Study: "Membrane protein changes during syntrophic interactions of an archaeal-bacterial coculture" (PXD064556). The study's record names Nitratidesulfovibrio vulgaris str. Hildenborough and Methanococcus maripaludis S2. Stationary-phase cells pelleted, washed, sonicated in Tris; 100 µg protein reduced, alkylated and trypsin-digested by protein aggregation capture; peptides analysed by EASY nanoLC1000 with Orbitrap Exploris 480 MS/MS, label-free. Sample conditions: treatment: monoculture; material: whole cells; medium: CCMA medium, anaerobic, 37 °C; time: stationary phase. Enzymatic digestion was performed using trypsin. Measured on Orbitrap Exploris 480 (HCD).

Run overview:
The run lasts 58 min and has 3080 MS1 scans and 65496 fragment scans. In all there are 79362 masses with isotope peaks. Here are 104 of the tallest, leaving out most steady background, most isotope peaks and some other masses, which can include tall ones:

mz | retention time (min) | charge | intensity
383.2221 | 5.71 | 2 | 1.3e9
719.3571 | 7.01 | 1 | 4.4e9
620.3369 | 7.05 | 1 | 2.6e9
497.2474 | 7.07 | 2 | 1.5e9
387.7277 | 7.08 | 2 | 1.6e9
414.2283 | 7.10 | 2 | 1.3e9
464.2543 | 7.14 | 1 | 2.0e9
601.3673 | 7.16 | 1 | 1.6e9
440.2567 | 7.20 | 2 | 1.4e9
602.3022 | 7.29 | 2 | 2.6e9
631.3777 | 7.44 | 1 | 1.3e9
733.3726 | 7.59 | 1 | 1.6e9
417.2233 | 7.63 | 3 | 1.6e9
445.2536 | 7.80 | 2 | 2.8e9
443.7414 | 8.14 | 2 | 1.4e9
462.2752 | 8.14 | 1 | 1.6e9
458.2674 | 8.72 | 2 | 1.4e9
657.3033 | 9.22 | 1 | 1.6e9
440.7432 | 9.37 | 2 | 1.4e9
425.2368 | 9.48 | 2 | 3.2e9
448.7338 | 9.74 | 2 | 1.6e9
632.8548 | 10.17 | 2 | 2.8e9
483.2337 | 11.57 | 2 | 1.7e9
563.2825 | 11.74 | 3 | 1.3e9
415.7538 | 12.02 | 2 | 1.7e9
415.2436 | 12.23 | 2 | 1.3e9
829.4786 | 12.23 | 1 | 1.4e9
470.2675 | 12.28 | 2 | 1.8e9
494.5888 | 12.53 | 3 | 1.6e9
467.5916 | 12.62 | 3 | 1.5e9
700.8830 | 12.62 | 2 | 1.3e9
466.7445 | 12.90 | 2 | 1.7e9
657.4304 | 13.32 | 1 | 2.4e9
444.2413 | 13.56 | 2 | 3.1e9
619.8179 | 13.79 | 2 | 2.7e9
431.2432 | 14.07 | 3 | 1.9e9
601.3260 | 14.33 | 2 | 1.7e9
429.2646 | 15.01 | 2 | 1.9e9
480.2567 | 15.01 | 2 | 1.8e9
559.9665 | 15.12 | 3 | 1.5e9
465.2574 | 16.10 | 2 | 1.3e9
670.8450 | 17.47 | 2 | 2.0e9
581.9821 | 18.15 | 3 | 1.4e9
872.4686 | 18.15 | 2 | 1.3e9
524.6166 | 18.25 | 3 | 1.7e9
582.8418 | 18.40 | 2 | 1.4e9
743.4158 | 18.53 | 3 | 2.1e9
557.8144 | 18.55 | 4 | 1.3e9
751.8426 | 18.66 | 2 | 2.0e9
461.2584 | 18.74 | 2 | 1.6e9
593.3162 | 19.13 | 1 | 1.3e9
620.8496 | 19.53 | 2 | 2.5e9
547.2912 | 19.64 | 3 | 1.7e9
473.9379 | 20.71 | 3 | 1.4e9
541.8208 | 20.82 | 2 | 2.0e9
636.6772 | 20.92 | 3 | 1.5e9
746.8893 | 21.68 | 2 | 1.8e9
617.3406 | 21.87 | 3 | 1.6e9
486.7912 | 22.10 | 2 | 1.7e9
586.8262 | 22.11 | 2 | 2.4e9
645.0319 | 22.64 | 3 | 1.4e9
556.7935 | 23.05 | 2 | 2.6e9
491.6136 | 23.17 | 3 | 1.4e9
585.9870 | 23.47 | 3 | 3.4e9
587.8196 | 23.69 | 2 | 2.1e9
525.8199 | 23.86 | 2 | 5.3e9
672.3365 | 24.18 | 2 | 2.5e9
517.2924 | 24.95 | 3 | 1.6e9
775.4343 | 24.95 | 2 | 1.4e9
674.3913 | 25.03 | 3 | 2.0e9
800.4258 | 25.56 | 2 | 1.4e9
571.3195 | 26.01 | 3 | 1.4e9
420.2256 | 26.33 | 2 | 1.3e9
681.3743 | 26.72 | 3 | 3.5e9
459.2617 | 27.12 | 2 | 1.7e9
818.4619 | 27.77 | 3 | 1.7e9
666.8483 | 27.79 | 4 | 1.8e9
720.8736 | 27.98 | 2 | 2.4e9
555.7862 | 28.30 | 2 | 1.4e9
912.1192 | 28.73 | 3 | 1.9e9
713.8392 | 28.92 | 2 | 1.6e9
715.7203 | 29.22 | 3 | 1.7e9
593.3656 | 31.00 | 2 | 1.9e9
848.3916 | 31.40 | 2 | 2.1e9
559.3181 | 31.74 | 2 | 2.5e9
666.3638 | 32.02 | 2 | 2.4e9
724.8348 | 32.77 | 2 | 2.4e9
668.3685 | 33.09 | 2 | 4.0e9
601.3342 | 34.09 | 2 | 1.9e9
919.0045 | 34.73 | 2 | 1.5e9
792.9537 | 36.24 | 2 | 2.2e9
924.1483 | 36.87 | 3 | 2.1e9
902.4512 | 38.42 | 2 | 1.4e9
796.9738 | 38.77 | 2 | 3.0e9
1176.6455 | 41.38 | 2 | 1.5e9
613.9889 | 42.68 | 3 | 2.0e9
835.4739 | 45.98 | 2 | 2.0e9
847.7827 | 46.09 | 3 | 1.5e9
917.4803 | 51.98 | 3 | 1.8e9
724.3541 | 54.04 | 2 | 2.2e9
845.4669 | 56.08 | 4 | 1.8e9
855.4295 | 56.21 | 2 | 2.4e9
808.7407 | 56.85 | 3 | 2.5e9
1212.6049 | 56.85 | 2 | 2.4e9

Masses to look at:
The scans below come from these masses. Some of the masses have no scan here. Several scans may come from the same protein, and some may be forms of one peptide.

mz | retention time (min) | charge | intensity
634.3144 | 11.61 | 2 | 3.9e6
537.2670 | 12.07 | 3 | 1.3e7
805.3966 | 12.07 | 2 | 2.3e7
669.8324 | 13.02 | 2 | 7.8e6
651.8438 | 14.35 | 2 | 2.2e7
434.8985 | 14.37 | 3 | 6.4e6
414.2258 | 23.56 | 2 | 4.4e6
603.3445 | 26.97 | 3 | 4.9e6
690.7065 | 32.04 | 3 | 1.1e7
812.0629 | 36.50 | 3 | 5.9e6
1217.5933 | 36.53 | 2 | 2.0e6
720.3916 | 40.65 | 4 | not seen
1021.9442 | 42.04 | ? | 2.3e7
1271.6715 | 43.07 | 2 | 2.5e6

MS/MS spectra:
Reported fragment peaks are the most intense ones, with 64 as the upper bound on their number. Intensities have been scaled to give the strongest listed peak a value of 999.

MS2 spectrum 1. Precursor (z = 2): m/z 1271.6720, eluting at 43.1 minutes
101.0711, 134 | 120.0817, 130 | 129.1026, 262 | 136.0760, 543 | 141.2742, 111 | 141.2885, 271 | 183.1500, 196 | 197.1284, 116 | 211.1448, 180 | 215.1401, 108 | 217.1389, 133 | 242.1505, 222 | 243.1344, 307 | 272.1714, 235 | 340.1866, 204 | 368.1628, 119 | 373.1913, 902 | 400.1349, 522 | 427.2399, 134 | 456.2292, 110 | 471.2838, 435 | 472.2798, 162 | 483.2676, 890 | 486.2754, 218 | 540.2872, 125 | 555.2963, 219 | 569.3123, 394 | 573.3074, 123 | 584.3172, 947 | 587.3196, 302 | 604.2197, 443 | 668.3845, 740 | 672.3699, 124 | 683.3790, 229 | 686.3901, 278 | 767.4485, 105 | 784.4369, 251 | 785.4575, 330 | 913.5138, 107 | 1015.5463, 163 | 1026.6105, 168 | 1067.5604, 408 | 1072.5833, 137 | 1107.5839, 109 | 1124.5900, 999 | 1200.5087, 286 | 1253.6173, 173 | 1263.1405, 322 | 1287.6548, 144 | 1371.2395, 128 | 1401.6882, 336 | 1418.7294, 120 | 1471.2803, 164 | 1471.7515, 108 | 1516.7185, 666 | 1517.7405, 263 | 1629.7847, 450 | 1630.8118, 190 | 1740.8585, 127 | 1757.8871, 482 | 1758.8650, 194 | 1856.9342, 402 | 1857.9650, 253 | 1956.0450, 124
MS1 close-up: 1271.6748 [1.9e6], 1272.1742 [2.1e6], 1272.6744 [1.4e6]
Sequence: MIQITVVQIDNYGPWTVTPNPR
How sure: very high
Protein: GTP cyclohydrolase III (gch3, Q6M066)
Matched peaks: 272.1714 (y2+), 483.2676 (y4+), 584.3172 (y5+), 683.3790 (y6+), 784.4369 (y7+), 1067.5604 (y9+), 1124.5900 (y10+), 1287.6548 (y11+), 1401.6882 (y12+), 1516.7185 (y13+), 1629.7847 (y14+), 1757.8871 (y15+), 1856.9342 (y16+), 373.1913 (b3+), 486.2754 (b4+), 587.3196 (b5+), 686.3901 (b6+), 785.4575 (b7+), 913.5138 (b8+), 1026.6105 (b9+), 1418.7294 (b12+), 1758.8650 (b15+), 569.3123 (b5-H2O+), 668.3845 (b6-H2O+), 767.4485 (b7-H2O+), 1740.8585 (b15-H2O+), 217.1389 (a2+), 1263.1405 (parent-NH3++), 197.1284 (internal IT-H2O), 215.1401 (internal IT), 242.1505 (internal IQ), 101.0711 (imm. Q), 136.0760 (imm. Y)

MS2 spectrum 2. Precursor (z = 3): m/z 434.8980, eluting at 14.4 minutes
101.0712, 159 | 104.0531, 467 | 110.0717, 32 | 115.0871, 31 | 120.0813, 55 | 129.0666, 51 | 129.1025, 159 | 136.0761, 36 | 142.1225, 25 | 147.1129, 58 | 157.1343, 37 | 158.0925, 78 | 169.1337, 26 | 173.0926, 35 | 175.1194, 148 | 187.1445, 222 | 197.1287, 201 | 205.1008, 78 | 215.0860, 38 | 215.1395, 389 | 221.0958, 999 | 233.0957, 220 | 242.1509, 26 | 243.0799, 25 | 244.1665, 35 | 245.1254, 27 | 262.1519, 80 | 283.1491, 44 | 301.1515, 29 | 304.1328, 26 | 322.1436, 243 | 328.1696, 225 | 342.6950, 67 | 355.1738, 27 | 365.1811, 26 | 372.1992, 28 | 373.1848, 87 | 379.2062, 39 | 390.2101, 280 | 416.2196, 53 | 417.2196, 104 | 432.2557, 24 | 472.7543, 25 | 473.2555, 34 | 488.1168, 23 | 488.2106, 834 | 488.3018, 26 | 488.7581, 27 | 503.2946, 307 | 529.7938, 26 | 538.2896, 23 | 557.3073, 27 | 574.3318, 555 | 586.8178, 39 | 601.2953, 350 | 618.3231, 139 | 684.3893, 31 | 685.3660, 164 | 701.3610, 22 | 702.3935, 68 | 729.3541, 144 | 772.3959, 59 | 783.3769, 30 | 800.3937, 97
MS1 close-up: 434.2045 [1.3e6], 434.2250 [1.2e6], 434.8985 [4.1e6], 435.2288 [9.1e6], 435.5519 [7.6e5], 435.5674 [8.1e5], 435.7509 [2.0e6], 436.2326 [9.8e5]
Sequence: RESDLQALQSR
How sure: very high
Protein: GTP cyclohydrolase III (gch3, Q6M066)
Matched peaks: 175.1194 (y1+), 262.1519 (y2+), 390.2101 (y3+), 503.2946 (y4+), 574.3318 (y5+), 702.3935 (y6+), 373.1848 (b3+), 488.2106 (b4+), 601.2953 (b5+), 301.1515 (b5++), 729.3541 (b6+), 365.1811 (b6++), 800.3937 (b7+), 158.0925 (y1-NH3+), 245.1254 (y2-NH3+), 372.1992 (y3-H2O+), 557.3073 (y5-NH3+), 685.3660 (y6-NH3+), 342.6950 (y6-H2O++), 355.1738 (b3-H2O+), 701.3610 (a6+), 772.3959 (a7+), 242.1509 (internal LQ), 101.0712 (imm. Q)

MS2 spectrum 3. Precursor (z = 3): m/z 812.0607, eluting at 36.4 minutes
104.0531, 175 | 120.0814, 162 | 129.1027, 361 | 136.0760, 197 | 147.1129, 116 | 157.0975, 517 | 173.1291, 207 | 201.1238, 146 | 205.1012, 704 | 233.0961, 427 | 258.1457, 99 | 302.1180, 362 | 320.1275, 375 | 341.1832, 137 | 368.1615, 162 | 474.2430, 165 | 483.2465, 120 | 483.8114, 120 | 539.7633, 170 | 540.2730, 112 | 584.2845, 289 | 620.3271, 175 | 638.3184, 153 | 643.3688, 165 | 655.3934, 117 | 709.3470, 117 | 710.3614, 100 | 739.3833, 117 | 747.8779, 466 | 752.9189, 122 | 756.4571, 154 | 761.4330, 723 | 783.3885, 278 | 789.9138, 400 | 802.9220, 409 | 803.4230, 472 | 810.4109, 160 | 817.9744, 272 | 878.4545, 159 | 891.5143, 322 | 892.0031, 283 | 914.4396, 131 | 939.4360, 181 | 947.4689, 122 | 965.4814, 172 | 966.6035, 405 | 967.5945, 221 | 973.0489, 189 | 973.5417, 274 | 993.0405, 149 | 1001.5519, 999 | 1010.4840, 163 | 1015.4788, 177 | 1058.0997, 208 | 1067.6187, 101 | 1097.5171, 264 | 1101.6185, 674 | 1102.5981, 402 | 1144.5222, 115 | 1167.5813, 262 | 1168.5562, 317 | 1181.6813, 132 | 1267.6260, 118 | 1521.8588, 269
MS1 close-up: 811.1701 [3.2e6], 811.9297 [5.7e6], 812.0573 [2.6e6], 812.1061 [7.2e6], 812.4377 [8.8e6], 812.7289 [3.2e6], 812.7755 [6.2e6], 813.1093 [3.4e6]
Sequence: NRYPFTVSMAVASAETAYEAQK
How sure: very high
Protein: GTP cyclohydrolase III (gch3, Q6M066)
Matched peaks: 147.1129 (y1+), 638.3184 (y5+), 709.3470 (y6+), 810.4109 (y7+), 939.4360 (y8+), 1010.4840 (y9+), 1097.5171 (y10+), 1168.5562 (y11+), 1267.6260 (y12+), 878.4545 (b7+), 965.4814 (b8+), 483.2465 (b8++), 1167.5813 (b10+), 584.2845 (b10++), 1144.5222 (b21++), 129.1027 (y1-H2O+), 258.1457 (y2-NH3+), 947.4689 (b8-H2O+), 474.2430 (b8-H2O++), 539.7633 (b9-H2O++), 104.0531 (imm. M), 120.0814 (imm. F), 136.0760 (imm. Y)
Probable co-eluting peptide: TMSIGYFLPDKNTPIIWRGPK, 3+, precursor 812.11. Ions: 233.0961 (b2+), 320.1275 (b3+), 643.3688 (y5+), 756.4571 (y6+), 1181.6813 (y10+), 1521.8588 (y13+)

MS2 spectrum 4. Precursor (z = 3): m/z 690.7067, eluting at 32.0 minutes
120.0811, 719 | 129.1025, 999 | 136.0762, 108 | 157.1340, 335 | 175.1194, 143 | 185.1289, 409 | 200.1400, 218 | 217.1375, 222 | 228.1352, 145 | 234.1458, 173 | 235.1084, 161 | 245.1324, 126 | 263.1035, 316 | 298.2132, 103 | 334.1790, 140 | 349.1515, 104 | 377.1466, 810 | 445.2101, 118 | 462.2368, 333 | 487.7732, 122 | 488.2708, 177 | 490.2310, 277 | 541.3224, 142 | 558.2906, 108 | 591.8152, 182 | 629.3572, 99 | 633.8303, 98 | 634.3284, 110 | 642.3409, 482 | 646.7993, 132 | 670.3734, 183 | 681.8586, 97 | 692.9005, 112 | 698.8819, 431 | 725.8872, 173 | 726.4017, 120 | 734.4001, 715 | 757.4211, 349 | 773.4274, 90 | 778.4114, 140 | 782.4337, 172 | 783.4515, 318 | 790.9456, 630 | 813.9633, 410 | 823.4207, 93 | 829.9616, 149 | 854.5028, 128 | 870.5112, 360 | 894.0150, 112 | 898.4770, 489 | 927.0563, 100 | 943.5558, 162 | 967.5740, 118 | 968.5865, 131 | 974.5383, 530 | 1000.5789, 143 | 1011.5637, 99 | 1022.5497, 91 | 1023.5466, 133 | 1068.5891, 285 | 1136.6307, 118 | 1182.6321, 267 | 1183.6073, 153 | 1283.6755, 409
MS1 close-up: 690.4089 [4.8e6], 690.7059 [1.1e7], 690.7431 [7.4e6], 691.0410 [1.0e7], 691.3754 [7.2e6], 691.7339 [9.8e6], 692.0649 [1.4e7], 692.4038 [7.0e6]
Sequence: FDNIIAITNGIDLETHKR
How sure: very high
Protein: GTP cyclohydrolase III (gch3, Q6M066)
Matched peaks: 175.1194 (y1+), 541.3224 (y4+), 670.3734 (y5+), 783.4515 (y6+), 898.4770 (y7+), 1011.5637 (y8+), 1068.5891 (y9+), 1182.6321 (y10+), 591.8152 (y10++), 1283.6755 (y11+), 642.3409 (y11++), 698.8819 (y12++), 734.4001 (y13++), 790.9456 (y14++), 263.1035 (b2+), 377.1466 (b3+), 490.2310 (b4+), 633.8303 (y11-NH3++), 725.8872 (y13-NH3++), 782.4337 (y14-NH3++), 235.1084 (a2+), 349.1515 (a3+), 462.2368 (a4+), 157.1340 (internal IA-CO), 185.1289 (internal IA), 200.1400 (internal NI-CO), 228.1352 (internal NI), 298.2132 (internal IIA), 120.0811 (imm. F), 634.3284 (y11-NH3++ 13C)

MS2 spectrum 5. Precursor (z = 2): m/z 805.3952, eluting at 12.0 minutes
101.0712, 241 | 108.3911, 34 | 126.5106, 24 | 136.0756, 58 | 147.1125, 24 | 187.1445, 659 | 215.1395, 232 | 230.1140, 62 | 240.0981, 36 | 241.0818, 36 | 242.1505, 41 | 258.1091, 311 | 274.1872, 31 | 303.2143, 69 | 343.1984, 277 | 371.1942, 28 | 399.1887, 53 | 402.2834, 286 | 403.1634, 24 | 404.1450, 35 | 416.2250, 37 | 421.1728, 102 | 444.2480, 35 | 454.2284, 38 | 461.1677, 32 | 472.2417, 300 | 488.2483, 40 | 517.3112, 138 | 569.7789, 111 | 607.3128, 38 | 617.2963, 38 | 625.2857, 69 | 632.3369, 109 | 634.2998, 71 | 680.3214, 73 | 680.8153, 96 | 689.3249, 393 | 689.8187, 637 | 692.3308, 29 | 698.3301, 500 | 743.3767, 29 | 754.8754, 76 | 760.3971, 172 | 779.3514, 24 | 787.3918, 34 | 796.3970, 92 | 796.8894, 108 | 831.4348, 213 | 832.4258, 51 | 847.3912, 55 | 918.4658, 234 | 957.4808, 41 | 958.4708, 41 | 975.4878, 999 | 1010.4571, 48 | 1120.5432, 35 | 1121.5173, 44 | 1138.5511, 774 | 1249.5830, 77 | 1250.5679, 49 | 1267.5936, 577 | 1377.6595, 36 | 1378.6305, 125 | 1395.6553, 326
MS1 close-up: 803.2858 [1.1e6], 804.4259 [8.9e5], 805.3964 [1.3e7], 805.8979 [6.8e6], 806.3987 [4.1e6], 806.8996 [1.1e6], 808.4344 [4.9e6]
Sequence: TIQEYGSAQDDVRK
How sure: very high
Protein: GTP cyclohydrolase III (gch3, Q6M066)
Matched peaks: 147.1125 (y1+), 303.2143 (y2+), 402.2834 (y3+), 517.3112 (y4+), 632.3369 (y5+), 760.3971 (y6+), 831.4348 (y7+), 416.2250 (y7++), 918.4658 (y8+), 975.4878 (y9+), 488.2483 (y9++), 1138.5511 (y10+), 569.7789 (y10++), 1267.5936 (y11+), 634.2998 (y11++), 1395.6553 (y12+), 698.3301 (y12++), 754.8754 (y13++), 215.1395 (b2+), 343.1984 (b3+), 472.2417 (b4+), 692.3308 (b6+), 779.3514 (b7+), 743.3767 (y6-NH3+), 957.4808 (y9-H2O+), 1120.5432 (y10-H2O+), 1121.5173 (y10-NH3+), 1249.5830 (y11-H2O+), 1250.5679 (y11-NH3+), 1378.6305 (y12-NH3+), 689.3249 (y12-H2O++), 689.8187 (y12-NH3++), 454.2284 (b4-H2O+), 617.2963 (b5-H2O+), 187.1445 (a2+), 444.2480 (a4+), 796.3970 (parent-H2O++), 796.8894 (parent-NH3++), 230.1140 (internal QE-CO), 240.0981 (internal QE-H2O), 242.1505 (internal IQ), 258.1091 (internal QE), 371.1942 (internal IQE), 403.1634 (internal QEY-H2O), 421.1728 (internal QEY), 101.0712 (imm. Q), 136.0756 (imm. Y)

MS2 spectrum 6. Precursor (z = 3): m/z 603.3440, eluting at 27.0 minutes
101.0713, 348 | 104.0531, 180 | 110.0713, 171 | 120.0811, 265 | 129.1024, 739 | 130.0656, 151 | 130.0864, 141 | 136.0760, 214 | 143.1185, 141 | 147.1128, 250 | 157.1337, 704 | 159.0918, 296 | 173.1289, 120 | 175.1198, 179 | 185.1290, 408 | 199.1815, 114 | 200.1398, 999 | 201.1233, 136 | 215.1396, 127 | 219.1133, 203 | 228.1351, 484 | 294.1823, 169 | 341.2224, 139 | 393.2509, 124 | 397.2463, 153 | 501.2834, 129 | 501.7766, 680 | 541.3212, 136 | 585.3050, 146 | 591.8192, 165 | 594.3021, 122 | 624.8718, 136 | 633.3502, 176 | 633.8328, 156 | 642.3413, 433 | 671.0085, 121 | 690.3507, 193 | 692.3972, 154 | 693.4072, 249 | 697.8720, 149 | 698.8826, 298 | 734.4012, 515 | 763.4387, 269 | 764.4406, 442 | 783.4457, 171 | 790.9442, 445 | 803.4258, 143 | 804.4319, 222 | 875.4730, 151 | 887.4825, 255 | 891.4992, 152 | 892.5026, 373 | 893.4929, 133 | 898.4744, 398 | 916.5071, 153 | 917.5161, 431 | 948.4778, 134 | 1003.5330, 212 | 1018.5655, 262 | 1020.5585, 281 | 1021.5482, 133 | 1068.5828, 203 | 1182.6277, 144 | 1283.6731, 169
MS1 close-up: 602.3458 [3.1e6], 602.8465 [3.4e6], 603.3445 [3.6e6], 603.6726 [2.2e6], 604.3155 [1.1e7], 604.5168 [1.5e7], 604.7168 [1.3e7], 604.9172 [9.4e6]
Against scan 4, this peptide measures about 262.09 Da lighter. Recurring here: that scan's y9+, y10+, y10++, y11+, y11++, y12++, y13++ and y14++.
Sequence: NIIAITNGIDLETHKR
How sure: very high
Protein: GTP cyclohydrolase III (gch3, Q6M066)
Matched peaks: 175.1198 (y1+), 541.3212 (y4+), 783.4457 (y6+), 898.4744 (y7+), 1068.5828 (y9+), 1182.6277 (y10+), 591.8192 (y10++), 1283.6731 (y11+), 642.3413 (y11++), 698.8826 (y12++), 734.4012 (y13++), 790.9442 (y14++), 228.1351 (b2+), 341.2224 (b3+), 633.8328 (y11-NH3++), 200.1398 (a2+), 110.0713 (imm. H)

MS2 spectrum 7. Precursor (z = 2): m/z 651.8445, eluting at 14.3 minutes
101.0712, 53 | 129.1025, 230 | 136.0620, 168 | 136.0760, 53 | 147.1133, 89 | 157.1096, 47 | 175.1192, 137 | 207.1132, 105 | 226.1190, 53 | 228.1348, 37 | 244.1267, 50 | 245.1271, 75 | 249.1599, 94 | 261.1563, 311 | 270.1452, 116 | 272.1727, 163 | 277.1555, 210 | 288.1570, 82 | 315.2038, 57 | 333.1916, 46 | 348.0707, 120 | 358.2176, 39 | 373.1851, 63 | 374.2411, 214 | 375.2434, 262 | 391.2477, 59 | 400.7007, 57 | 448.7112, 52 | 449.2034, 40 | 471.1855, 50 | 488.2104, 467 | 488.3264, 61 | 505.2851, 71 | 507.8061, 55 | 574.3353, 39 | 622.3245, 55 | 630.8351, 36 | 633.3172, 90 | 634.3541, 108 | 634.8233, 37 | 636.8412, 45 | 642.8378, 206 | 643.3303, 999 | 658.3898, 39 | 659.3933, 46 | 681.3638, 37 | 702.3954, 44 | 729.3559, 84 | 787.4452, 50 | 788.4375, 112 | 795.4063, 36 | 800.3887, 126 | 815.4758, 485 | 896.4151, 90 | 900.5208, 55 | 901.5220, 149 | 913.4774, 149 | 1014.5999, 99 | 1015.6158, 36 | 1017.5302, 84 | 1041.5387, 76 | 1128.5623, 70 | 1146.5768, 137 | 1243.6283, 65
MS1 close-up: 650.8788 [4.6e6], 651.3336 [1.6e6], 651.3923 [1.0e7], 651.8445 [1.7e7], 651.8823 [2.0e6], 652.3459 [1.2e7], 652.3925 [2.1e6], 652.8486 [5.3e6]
Same neutral mass as scan 2, in a different charge state and at about the same time. Shared peaks include scan 2's b3+, b4+, b6+, b7+, y1+, y5+ and y6+.
Sequence: RESDLQALQSR
How sure: very high
Protein: GTP cyclohydrolase III (gch3, Q6M066)
Matched peaks: 175.1192 (y1+), 574.3353 (y5+), 702.3954 (y6+), 815.4758 (y7+), 1017.5302 (y9+), 1146.5768 (y10+), 373.1851 (b3+), 488.2104 (b4+), 729.3559 (b6+), 800.3887 (b7+), 400.7007 (b7++), 913.4774 (b8+), 1041.5387 (b9+), 1128.5623 (b10+), 157.1096 (y1-H2O+), 245.1271 (y2-NH3+), 471.1855 (b4-NH3+), 642.8378 (parent-H2O++), 643.3303 (parent-NH3++), 101.0712 (imm. Q)

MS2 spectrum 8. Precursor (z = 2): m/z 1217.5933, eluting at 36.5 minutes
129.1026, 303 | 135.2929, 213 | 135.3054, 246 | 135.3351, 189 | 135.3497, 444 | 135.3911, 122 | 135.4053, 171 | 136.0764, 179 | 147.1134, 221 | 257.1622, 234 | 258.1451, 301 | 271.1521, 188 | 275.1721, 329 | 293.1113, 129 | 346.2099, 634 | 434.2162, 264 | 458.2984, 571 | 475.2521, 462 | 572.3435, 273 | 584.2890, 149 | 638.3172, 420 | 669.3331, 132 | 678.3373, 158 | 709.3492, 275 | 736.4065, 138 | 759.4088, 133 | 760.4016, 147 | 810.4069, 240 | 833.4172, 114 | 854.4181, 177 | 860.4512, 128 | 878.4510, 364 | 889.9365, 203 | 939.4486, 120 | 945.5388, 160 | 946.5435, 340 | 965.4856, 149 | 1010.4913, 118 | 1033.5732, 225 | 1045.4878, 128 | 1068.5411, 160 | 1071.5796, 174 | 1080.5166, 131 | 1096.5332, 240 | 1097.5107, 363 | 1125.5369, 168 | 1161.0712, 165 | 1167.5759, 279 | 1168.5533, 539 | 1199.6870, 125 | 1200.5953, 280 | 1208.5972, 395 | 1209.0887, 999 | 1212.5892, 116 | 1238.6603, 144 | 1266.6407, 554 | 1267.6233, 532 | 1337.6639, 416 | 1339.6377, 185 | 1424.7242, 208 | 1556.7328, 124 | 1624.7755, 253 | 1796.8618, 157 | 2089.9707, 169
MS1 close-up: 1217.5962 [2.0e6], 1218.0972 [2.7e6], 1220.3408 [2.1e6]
The same neutral mass as scan 3, in a different charge state and at about the same time. The peaks in common include that scan's y5+, y6+, y7+, y8+, y9+, y10+, y11+ and y12+.
Sequence: NRYPFTVSMAVASAETAYEAQK
How sure: very high
Protein: GTP cyclohydrolase III (gch3, Q6M066)
Matched peaks: 147.1134 (y1+), 275.1721 (y2+), 346.2099 (y3+), 475.2521 (y4+), 638.3172 (y5+), 709.3492 (y6+), 810.4069 (y7+), 939.4486 (y8+), 1010.4913 (y9+), 1097.5107 (y10+), 1168.5533 (y11+), 1267.6233 (y12+), 1556.7328 (y15+), 271.1521 (b2+), 434.2162 (b3+), 678.3373 (b5+), 878.4510 (b7+), 965.4856 (b8+), 1096.5332 (b9+), 1167.5759 (b10+), 1266.6407 (b11+), 1337.6639 (b12+), 669.3331 (b12++), 1424.7242 (b13+), 1624.7755 (b15+), 1796.8618 (b17+), 1080.5166 (b20++), 129.1026 (y1-H2O+), 257.1622 (y2-H2O+), 258.1451 (y2-NH3+), 860.4512 (b7-H2O+), 854.4181 (b16-H2O++), 889.9365 (b17-H2O++), 1068.5411 (a9+), 1208.5972 (parent-H2O++), 1209.0887 (parent-NH3++), 136.0764 (imm. Y)

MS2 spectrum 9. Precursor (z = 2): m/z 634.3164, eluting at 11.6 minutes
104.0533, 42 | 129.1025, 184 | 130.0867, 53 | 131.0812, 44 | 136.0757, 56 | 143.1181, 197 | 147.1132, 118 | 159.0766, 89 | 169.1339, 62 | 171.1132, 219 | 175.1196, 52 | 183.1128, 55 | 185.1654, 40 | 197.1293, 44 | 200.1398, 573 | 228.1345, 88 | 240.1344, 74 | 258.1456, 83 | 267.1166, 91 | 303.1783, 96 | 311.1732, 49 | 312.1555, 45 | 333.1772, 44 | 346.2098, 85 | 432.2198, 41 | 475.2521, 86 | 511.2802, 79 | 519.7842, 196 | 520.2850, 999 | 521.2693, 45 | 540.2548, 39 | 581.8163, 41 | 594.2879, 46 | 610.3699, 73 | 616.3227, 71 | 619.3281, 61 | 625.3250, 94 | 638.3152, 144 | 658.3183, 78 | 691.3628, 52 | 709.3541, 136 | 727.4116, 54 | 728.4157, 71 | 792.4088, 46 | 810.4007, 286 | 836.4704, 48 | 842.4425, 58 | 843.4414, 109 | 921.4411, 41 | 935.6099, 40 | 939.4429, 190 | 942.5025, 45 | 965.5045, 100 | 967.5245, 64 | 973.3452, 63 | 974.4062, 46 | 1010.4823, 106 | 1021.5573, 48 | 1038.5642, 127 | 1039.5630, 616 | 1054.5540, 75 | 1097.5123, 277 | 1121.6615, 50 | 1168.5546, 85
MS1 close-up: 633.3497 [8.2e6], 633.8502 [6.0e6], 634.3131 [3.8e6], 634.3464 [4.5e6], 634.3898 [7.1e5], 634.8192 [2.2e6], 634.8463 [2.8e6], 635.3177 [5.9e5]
Relative to scan 3, the neutral mass is about 1166.54 Da lighter. Shared peaks include scan 3's y1+, y5+, y6+, y7+, y8+, y9+, y10+ and y11+.
Sequence: VASAETAYEAQK
How sure: very high
Protein: GTP cyclohydrolase III (gch3, Q6M066)
Matched peaks: 147.1132 (y1+), 346.2098 (y3+), 475.2521 (y4+), 638.3152 (y5+), 709.3541 (y6+), 810.4007 (y7+), 939.4429 (y8+), 1010.4823 (y9+), 1097.5123 (y10+), 1168.5546 (y11+), 171.1132 (b2+), 258.1456 (b3+), 129.1025 (y1-H2O+), 130.0867 (y1-NH3+), 921.4411 (y8-H2O+), 540.2548 (y10-H2O++), 240.1344 (b3-H2O+), 311.1732 (b4-H2O+), 143.1181 (a2+), 136.0757 (imm. Y)

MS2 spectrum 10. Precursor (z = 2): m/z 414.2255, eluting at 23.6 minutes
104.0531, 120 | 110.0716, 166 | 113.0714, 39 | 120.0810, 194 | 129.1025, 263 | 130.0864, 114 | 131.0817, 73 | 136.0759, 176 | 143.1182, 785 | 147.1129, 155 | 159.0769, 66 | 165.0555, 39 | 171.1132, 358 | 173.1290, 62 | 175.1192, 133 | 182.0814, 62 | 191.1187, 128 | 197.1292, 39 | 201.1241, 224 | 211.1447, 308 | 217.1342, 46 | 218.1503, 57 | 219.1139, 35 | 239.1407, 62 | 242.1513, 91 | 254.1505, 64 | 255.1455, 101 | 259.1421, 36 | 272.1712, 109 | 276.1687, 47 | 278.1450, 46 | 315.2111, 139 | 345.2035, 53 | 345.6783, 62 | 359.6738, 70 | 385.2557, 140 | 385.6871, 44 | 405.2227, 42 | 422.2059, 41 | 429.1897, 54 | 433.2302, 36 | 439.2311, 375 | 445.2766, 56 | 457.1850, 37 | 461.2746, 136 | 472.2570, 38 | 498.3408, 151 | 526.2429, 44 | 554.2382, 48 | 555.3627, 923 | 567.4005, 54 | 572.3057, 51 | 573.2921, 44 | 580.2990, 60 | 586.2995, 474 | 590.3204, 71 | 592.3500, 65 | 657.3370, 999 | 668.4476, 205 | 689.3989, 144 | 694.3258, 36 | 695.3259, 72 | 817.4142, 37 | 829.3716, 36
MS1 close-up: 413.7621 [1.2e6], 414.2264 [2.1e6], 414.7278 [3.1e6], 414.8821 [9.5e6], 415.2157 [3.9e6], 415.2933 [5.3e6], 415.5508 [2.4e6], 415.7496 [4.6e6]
Sequence: GLAFYTR
How sure: very high
Protein: GTP cyclohydrolase III (gch3, Q6M066)
Matched peaks: 175.1192 (y1+), 276.1687 (y2+), 439.2311 (y3+), 586.2995 (y4+), 657.3370 (y5+), 171.1132 (b2+), 242.1513 (b3+), 259.1421 (y2-NH3+), 422.2059 (y3-NH3+), 143.1182 (a2+), 405.2227 (parent-H2O++), 191.1187 (internal AF-CO), 219.1139 (internal AF), 120.0810 (imm. F), 136.0759 (imm. Y)
Probable co-eluting peptide: PDFGHPFAGVAK, 3+, precursor 414.88. Ions: 147.1129 (y1+), 218.1503 (y2+), 445.2766 (y5+), 554.2382 (b5+), 592.3500 (y6+), 689.3989 (y7+)

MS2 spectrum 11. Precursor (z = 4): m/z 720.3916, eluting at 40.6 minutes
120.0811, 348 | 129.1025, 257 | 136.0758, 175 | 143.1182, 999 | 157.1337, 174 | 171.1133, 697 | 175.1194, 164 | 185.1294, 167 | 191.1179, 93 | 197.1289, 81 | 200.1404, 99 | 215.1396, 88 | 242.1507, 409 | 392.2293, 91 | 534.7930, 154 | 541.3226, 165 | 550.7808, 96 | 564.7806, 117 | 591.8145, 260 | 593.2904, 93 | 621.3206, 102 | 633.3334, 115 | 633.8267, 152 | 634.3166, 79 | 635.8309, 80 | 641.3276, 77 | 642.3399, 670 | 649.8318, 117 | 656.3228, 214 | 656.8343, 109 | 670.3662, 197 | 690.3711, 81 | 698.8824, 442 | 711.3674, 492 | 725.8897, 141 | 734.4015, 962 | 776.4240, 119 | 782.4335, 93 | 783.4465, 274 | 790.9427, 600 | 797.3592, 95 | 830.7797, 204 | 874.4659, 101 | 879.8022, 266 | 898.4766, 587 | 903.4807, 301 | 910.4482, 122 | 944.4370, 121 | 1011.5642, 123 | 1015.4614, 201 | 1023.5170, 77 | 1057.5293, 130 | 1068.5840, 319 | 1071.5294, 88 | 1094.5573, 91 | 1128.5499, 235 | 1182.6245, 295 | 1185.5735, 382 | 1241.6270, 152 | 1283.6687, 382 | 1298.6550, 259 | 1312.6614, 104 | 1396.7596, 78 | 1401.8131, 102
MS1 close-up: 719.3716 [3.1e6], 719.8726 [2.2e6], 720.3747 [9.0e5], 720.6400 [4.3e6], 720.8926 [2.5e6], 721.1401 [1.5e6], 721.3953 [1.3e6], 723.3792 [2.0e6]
Relative to scan 4, this peptide measures about 808.44 Da heavier. Recurring here: scan 4's y9+, y10+, y10++, y11+, y11++, y12++, y13++ and y14++. Shifted by that mass: that scan's b2+ to 1071.5294 (b9+ here), b3+ to 1185.5735 (b10+ here), b4+ to 1298.6550 (b11+ here).
Sequence: GLAFYTRFDNIIAITNGIDLETHKR
How sure: very high
Protein: GTP cyclohydrolase III (gch3, Q6M066)
Matched peaks: 175.1194 (y1+), 541.3226 (y4+), 670.3662 (y5+), 783.4465 (y6+), 392.2293 (y6++), 898.4766 (y7+), 1011.5642 (y8+), 1068.5840 (y9+), 534.7930 (y9++), 1182.6245 (y10+), 591.8145 (y10++), 1283.6687 (y11+), 642.3399 (y11++), 1396.7596 (y12+), 698.8824 (y12++), 734.4015 (y13++), 790.9427 (y14++), 776.4240 (y20+++), 830.7797 (y21+++), 879.8022 (y22+++), 903.4807 (y23+++), 171.1133 (b2+), 242.1507 (b3+), 1071.5294 (b9+), 1185.5735 (b10+), 593.2904 (b10++), 1298.6550 (b11+), 649.8318 (b11++), 633.3334 (y11-H2O++), 633.8267 (y11-NH3++), 690.3711 (y12-NH3++), 725.8897 (y13-NH3++), 782.4335 (y14-NH3++), 143.1182 (a2+), 157.1337 (internal LA-CO), 185.1294 (internal LA), 197.1289 (internal IT-H2O), 215.1396 (internal IT), 120.0811 (imm. F), 136.0758 (imm. Y)

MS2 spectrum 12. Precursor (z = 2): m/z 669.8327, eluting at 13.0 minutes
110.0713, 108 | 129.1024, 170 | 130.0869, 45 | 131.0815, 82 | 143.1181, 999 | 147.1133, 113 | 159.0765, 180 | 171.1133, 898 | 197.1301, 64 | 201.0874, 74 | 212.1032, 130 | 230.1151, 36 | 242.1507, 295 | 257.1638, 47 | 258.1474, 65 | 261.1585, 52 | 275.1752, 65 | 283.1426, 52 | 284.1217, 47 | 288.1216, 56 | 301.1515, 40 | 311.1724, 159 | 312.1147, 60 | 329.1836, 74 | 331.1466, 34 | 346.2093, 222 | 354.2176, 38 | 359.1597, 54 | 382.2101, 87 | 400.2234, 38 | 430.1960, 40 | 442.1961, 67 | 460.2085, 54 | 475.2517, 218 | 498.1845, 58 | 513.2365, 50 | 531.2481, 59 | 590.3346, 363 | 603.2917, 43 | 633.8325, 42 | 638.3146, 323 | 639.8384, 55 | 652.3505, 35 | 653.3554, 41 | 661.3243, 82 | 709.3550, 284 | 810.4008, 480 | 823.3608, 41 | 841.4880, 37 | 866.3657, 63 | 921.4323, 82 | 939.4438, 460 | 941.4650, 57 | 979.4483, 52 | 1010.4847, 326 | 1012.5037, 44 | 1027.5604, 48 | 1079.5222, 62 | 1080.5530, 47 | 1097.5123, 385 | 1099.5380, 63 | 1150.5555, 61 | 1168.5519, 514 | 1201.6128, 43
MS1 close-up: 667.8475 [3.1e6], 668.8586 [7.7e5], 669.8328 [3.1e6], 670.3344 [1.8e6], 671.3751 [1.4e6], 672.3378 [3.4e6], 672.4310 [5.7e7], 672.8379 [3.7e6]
Compared with scan 9, this peptide measures about 71.03 Da heavier. Shared peaks include scan 9's y4+, y5+, y6+, y7+, y8+, y9+, y10+ and y11+. Shifted by that mass: that scan's b2+ to 242.1507 (b3+ here), b3+ to 329.1836 (b4+ here).
Sequence: AVASAETAYEAQK
How sure: very high
Protein: GTP cyclohydrolase III (gch3, Q6M066)
Matched peaks: 147.1133 (y1+), 275.1752 (y2+), 346.2093 (y3+), 475.2517 (y4+), 638.3146 (y5+), 709.3550 (y6+), 810.4008 (y7+), 939.4438 (y8+), 1010.4847 (y9+), 1097.5123 (y10+), 1168.5519 (y11+), 171.1133 (b2+), 242.1507 (b3+), 329.1836 (b4+), 400.2234 (b5+), 129.1024 (y1-H2O+), 130.0869 (y1-NH3+), 257.1638 (y2-H2O+), 258.1474 (y2-NH3+), 921.4323 (y8-H2O+), 311.1724 (b4-H2O+), 382.2101 (b5-H2O+), 143.1181 (a2+), 661.3243 (parent-NH3++), 131.0815 (internal AS-CO), 159.0765 (internal AS), 201.0874 (internal AE), 212.1032 (internal ASA-H2O), 230.1151 (internal ASA), 288.1216 (internal SAE), 359.1597 (internal ASAE)

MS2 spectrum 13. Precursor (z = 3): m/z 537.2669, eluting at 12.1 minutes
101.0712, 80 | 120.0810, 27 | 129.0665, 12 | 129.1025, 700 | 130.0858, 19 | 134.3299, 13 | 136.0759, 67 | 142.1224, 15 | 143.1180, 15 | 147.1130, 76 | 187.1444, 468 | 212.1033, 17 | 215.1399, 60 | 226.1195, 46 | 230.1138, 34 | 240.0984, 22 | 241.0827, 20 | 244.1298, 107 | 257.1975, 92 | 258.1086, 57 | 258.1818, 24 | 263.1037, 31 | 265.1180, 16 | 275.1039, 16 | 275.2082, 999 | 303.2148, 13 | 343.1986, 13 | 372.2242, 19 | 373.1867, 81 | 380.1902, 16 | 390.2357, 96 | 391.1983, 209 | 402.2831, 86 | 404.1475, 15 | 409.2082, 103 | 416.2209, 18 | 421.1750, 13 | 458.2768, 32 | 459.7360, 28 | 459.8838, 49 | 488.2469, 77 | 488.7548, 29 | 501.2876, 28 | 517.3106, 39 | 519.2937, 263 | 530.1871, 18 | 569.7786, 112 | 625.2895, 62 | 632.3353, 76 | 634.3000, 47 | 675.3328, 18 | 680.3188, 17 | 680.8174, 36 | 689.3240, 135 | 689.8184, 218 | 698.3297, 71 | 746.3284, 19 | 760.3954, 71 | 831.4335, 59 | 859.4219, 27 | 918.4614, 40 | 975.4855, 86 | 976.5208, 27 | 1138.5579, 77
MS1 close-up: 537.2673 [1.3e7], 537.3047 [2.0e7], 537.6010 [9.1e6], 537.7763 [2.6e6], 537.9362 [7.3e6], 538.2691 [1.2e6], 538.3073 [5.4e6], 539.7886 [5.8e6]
The same neutral mass as scan 5, in a different charge state and at about the same time. Recurring here: that scan's y7++, y8+, y9+, y9++, y10+, y10++, y11++ and y12++.
Sequence: TIQEYGSAQDDVRK
How sure: very high
Protein: GTP cyclohydrolase III (gch3, Q6M066)
Matched peaks: 147.1130 (y1+), 303.2148 (y2+), 402.2831 (y3+), 517.3106 (y4+), 632.3353 (y5+), 760.3954 (y6+), 831.4335 (y7+), 416.2209 (y7++), 918.4614 (y8+), 459.7360 (y8++), 975.4855 (y9+), 488.2469 (y9++), 1138.5579 (y10+), 569.7786 (y10++), 634.3000 (y11++), 698.3297 (y12++), 215.1399 (b2+), 343.1986 (b3+), 129.1025 (y1-H2O+), 130.0858 (y1-NH3+), 625.2895 (y11-H2O++), 689.3240 (y12-H2O++), 689.8184 (y12-NH3++), 187.1444 (a2+), 421.1750 (internal QEY), 101.0712 (imm. Q), 136.0759 (imm. Y)

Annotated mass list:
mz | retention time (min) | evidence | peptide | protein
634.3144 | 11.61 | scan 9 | VASAETAYEAQK | gch3
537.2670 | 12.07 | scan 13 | TIQEYGSAQDDVRK | gch3
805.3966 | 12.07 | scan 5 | TIQEYGSAQDDVRK | gch3
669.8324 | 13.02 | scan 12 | AVASAETAYEAQK | gch3
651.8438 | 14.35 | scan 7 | RESDLQALQSR | gch3
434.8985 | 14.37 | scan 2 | RESDLQALQSR | gch3
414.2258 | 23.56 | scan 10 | GLAFYTR | gch3
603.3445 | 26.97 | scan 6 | NIIAITNGIDLETHKR | gch3
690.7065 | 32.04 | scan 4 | FDNIIAITNGIDLETHKR | gch3
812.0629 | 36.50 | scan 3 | NRYPFTVSMAVASAETAYEAQK | gch3
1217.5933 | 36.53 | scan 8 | NRYPFTVSMAVASAETAYEAQK | gch3
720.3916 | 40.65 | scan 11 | GLAFYTRFDNIIAITNGIDLETHKR | gch3
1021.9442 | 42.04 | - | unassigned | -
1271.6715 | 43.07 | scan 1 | MIQITVVQIDNYGPWTVTPNPR | gch3

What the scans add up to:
- Scans 1, 2, 3, 4, 5, 6, 7, 8, 9, 10, 11, 12 and 13: 10 peptides of GTP cyclohydrolase III (gch3, Q6M066). These scans cover residues 1-33, 47-71, 78-99 and 104-117 of its 266 residues.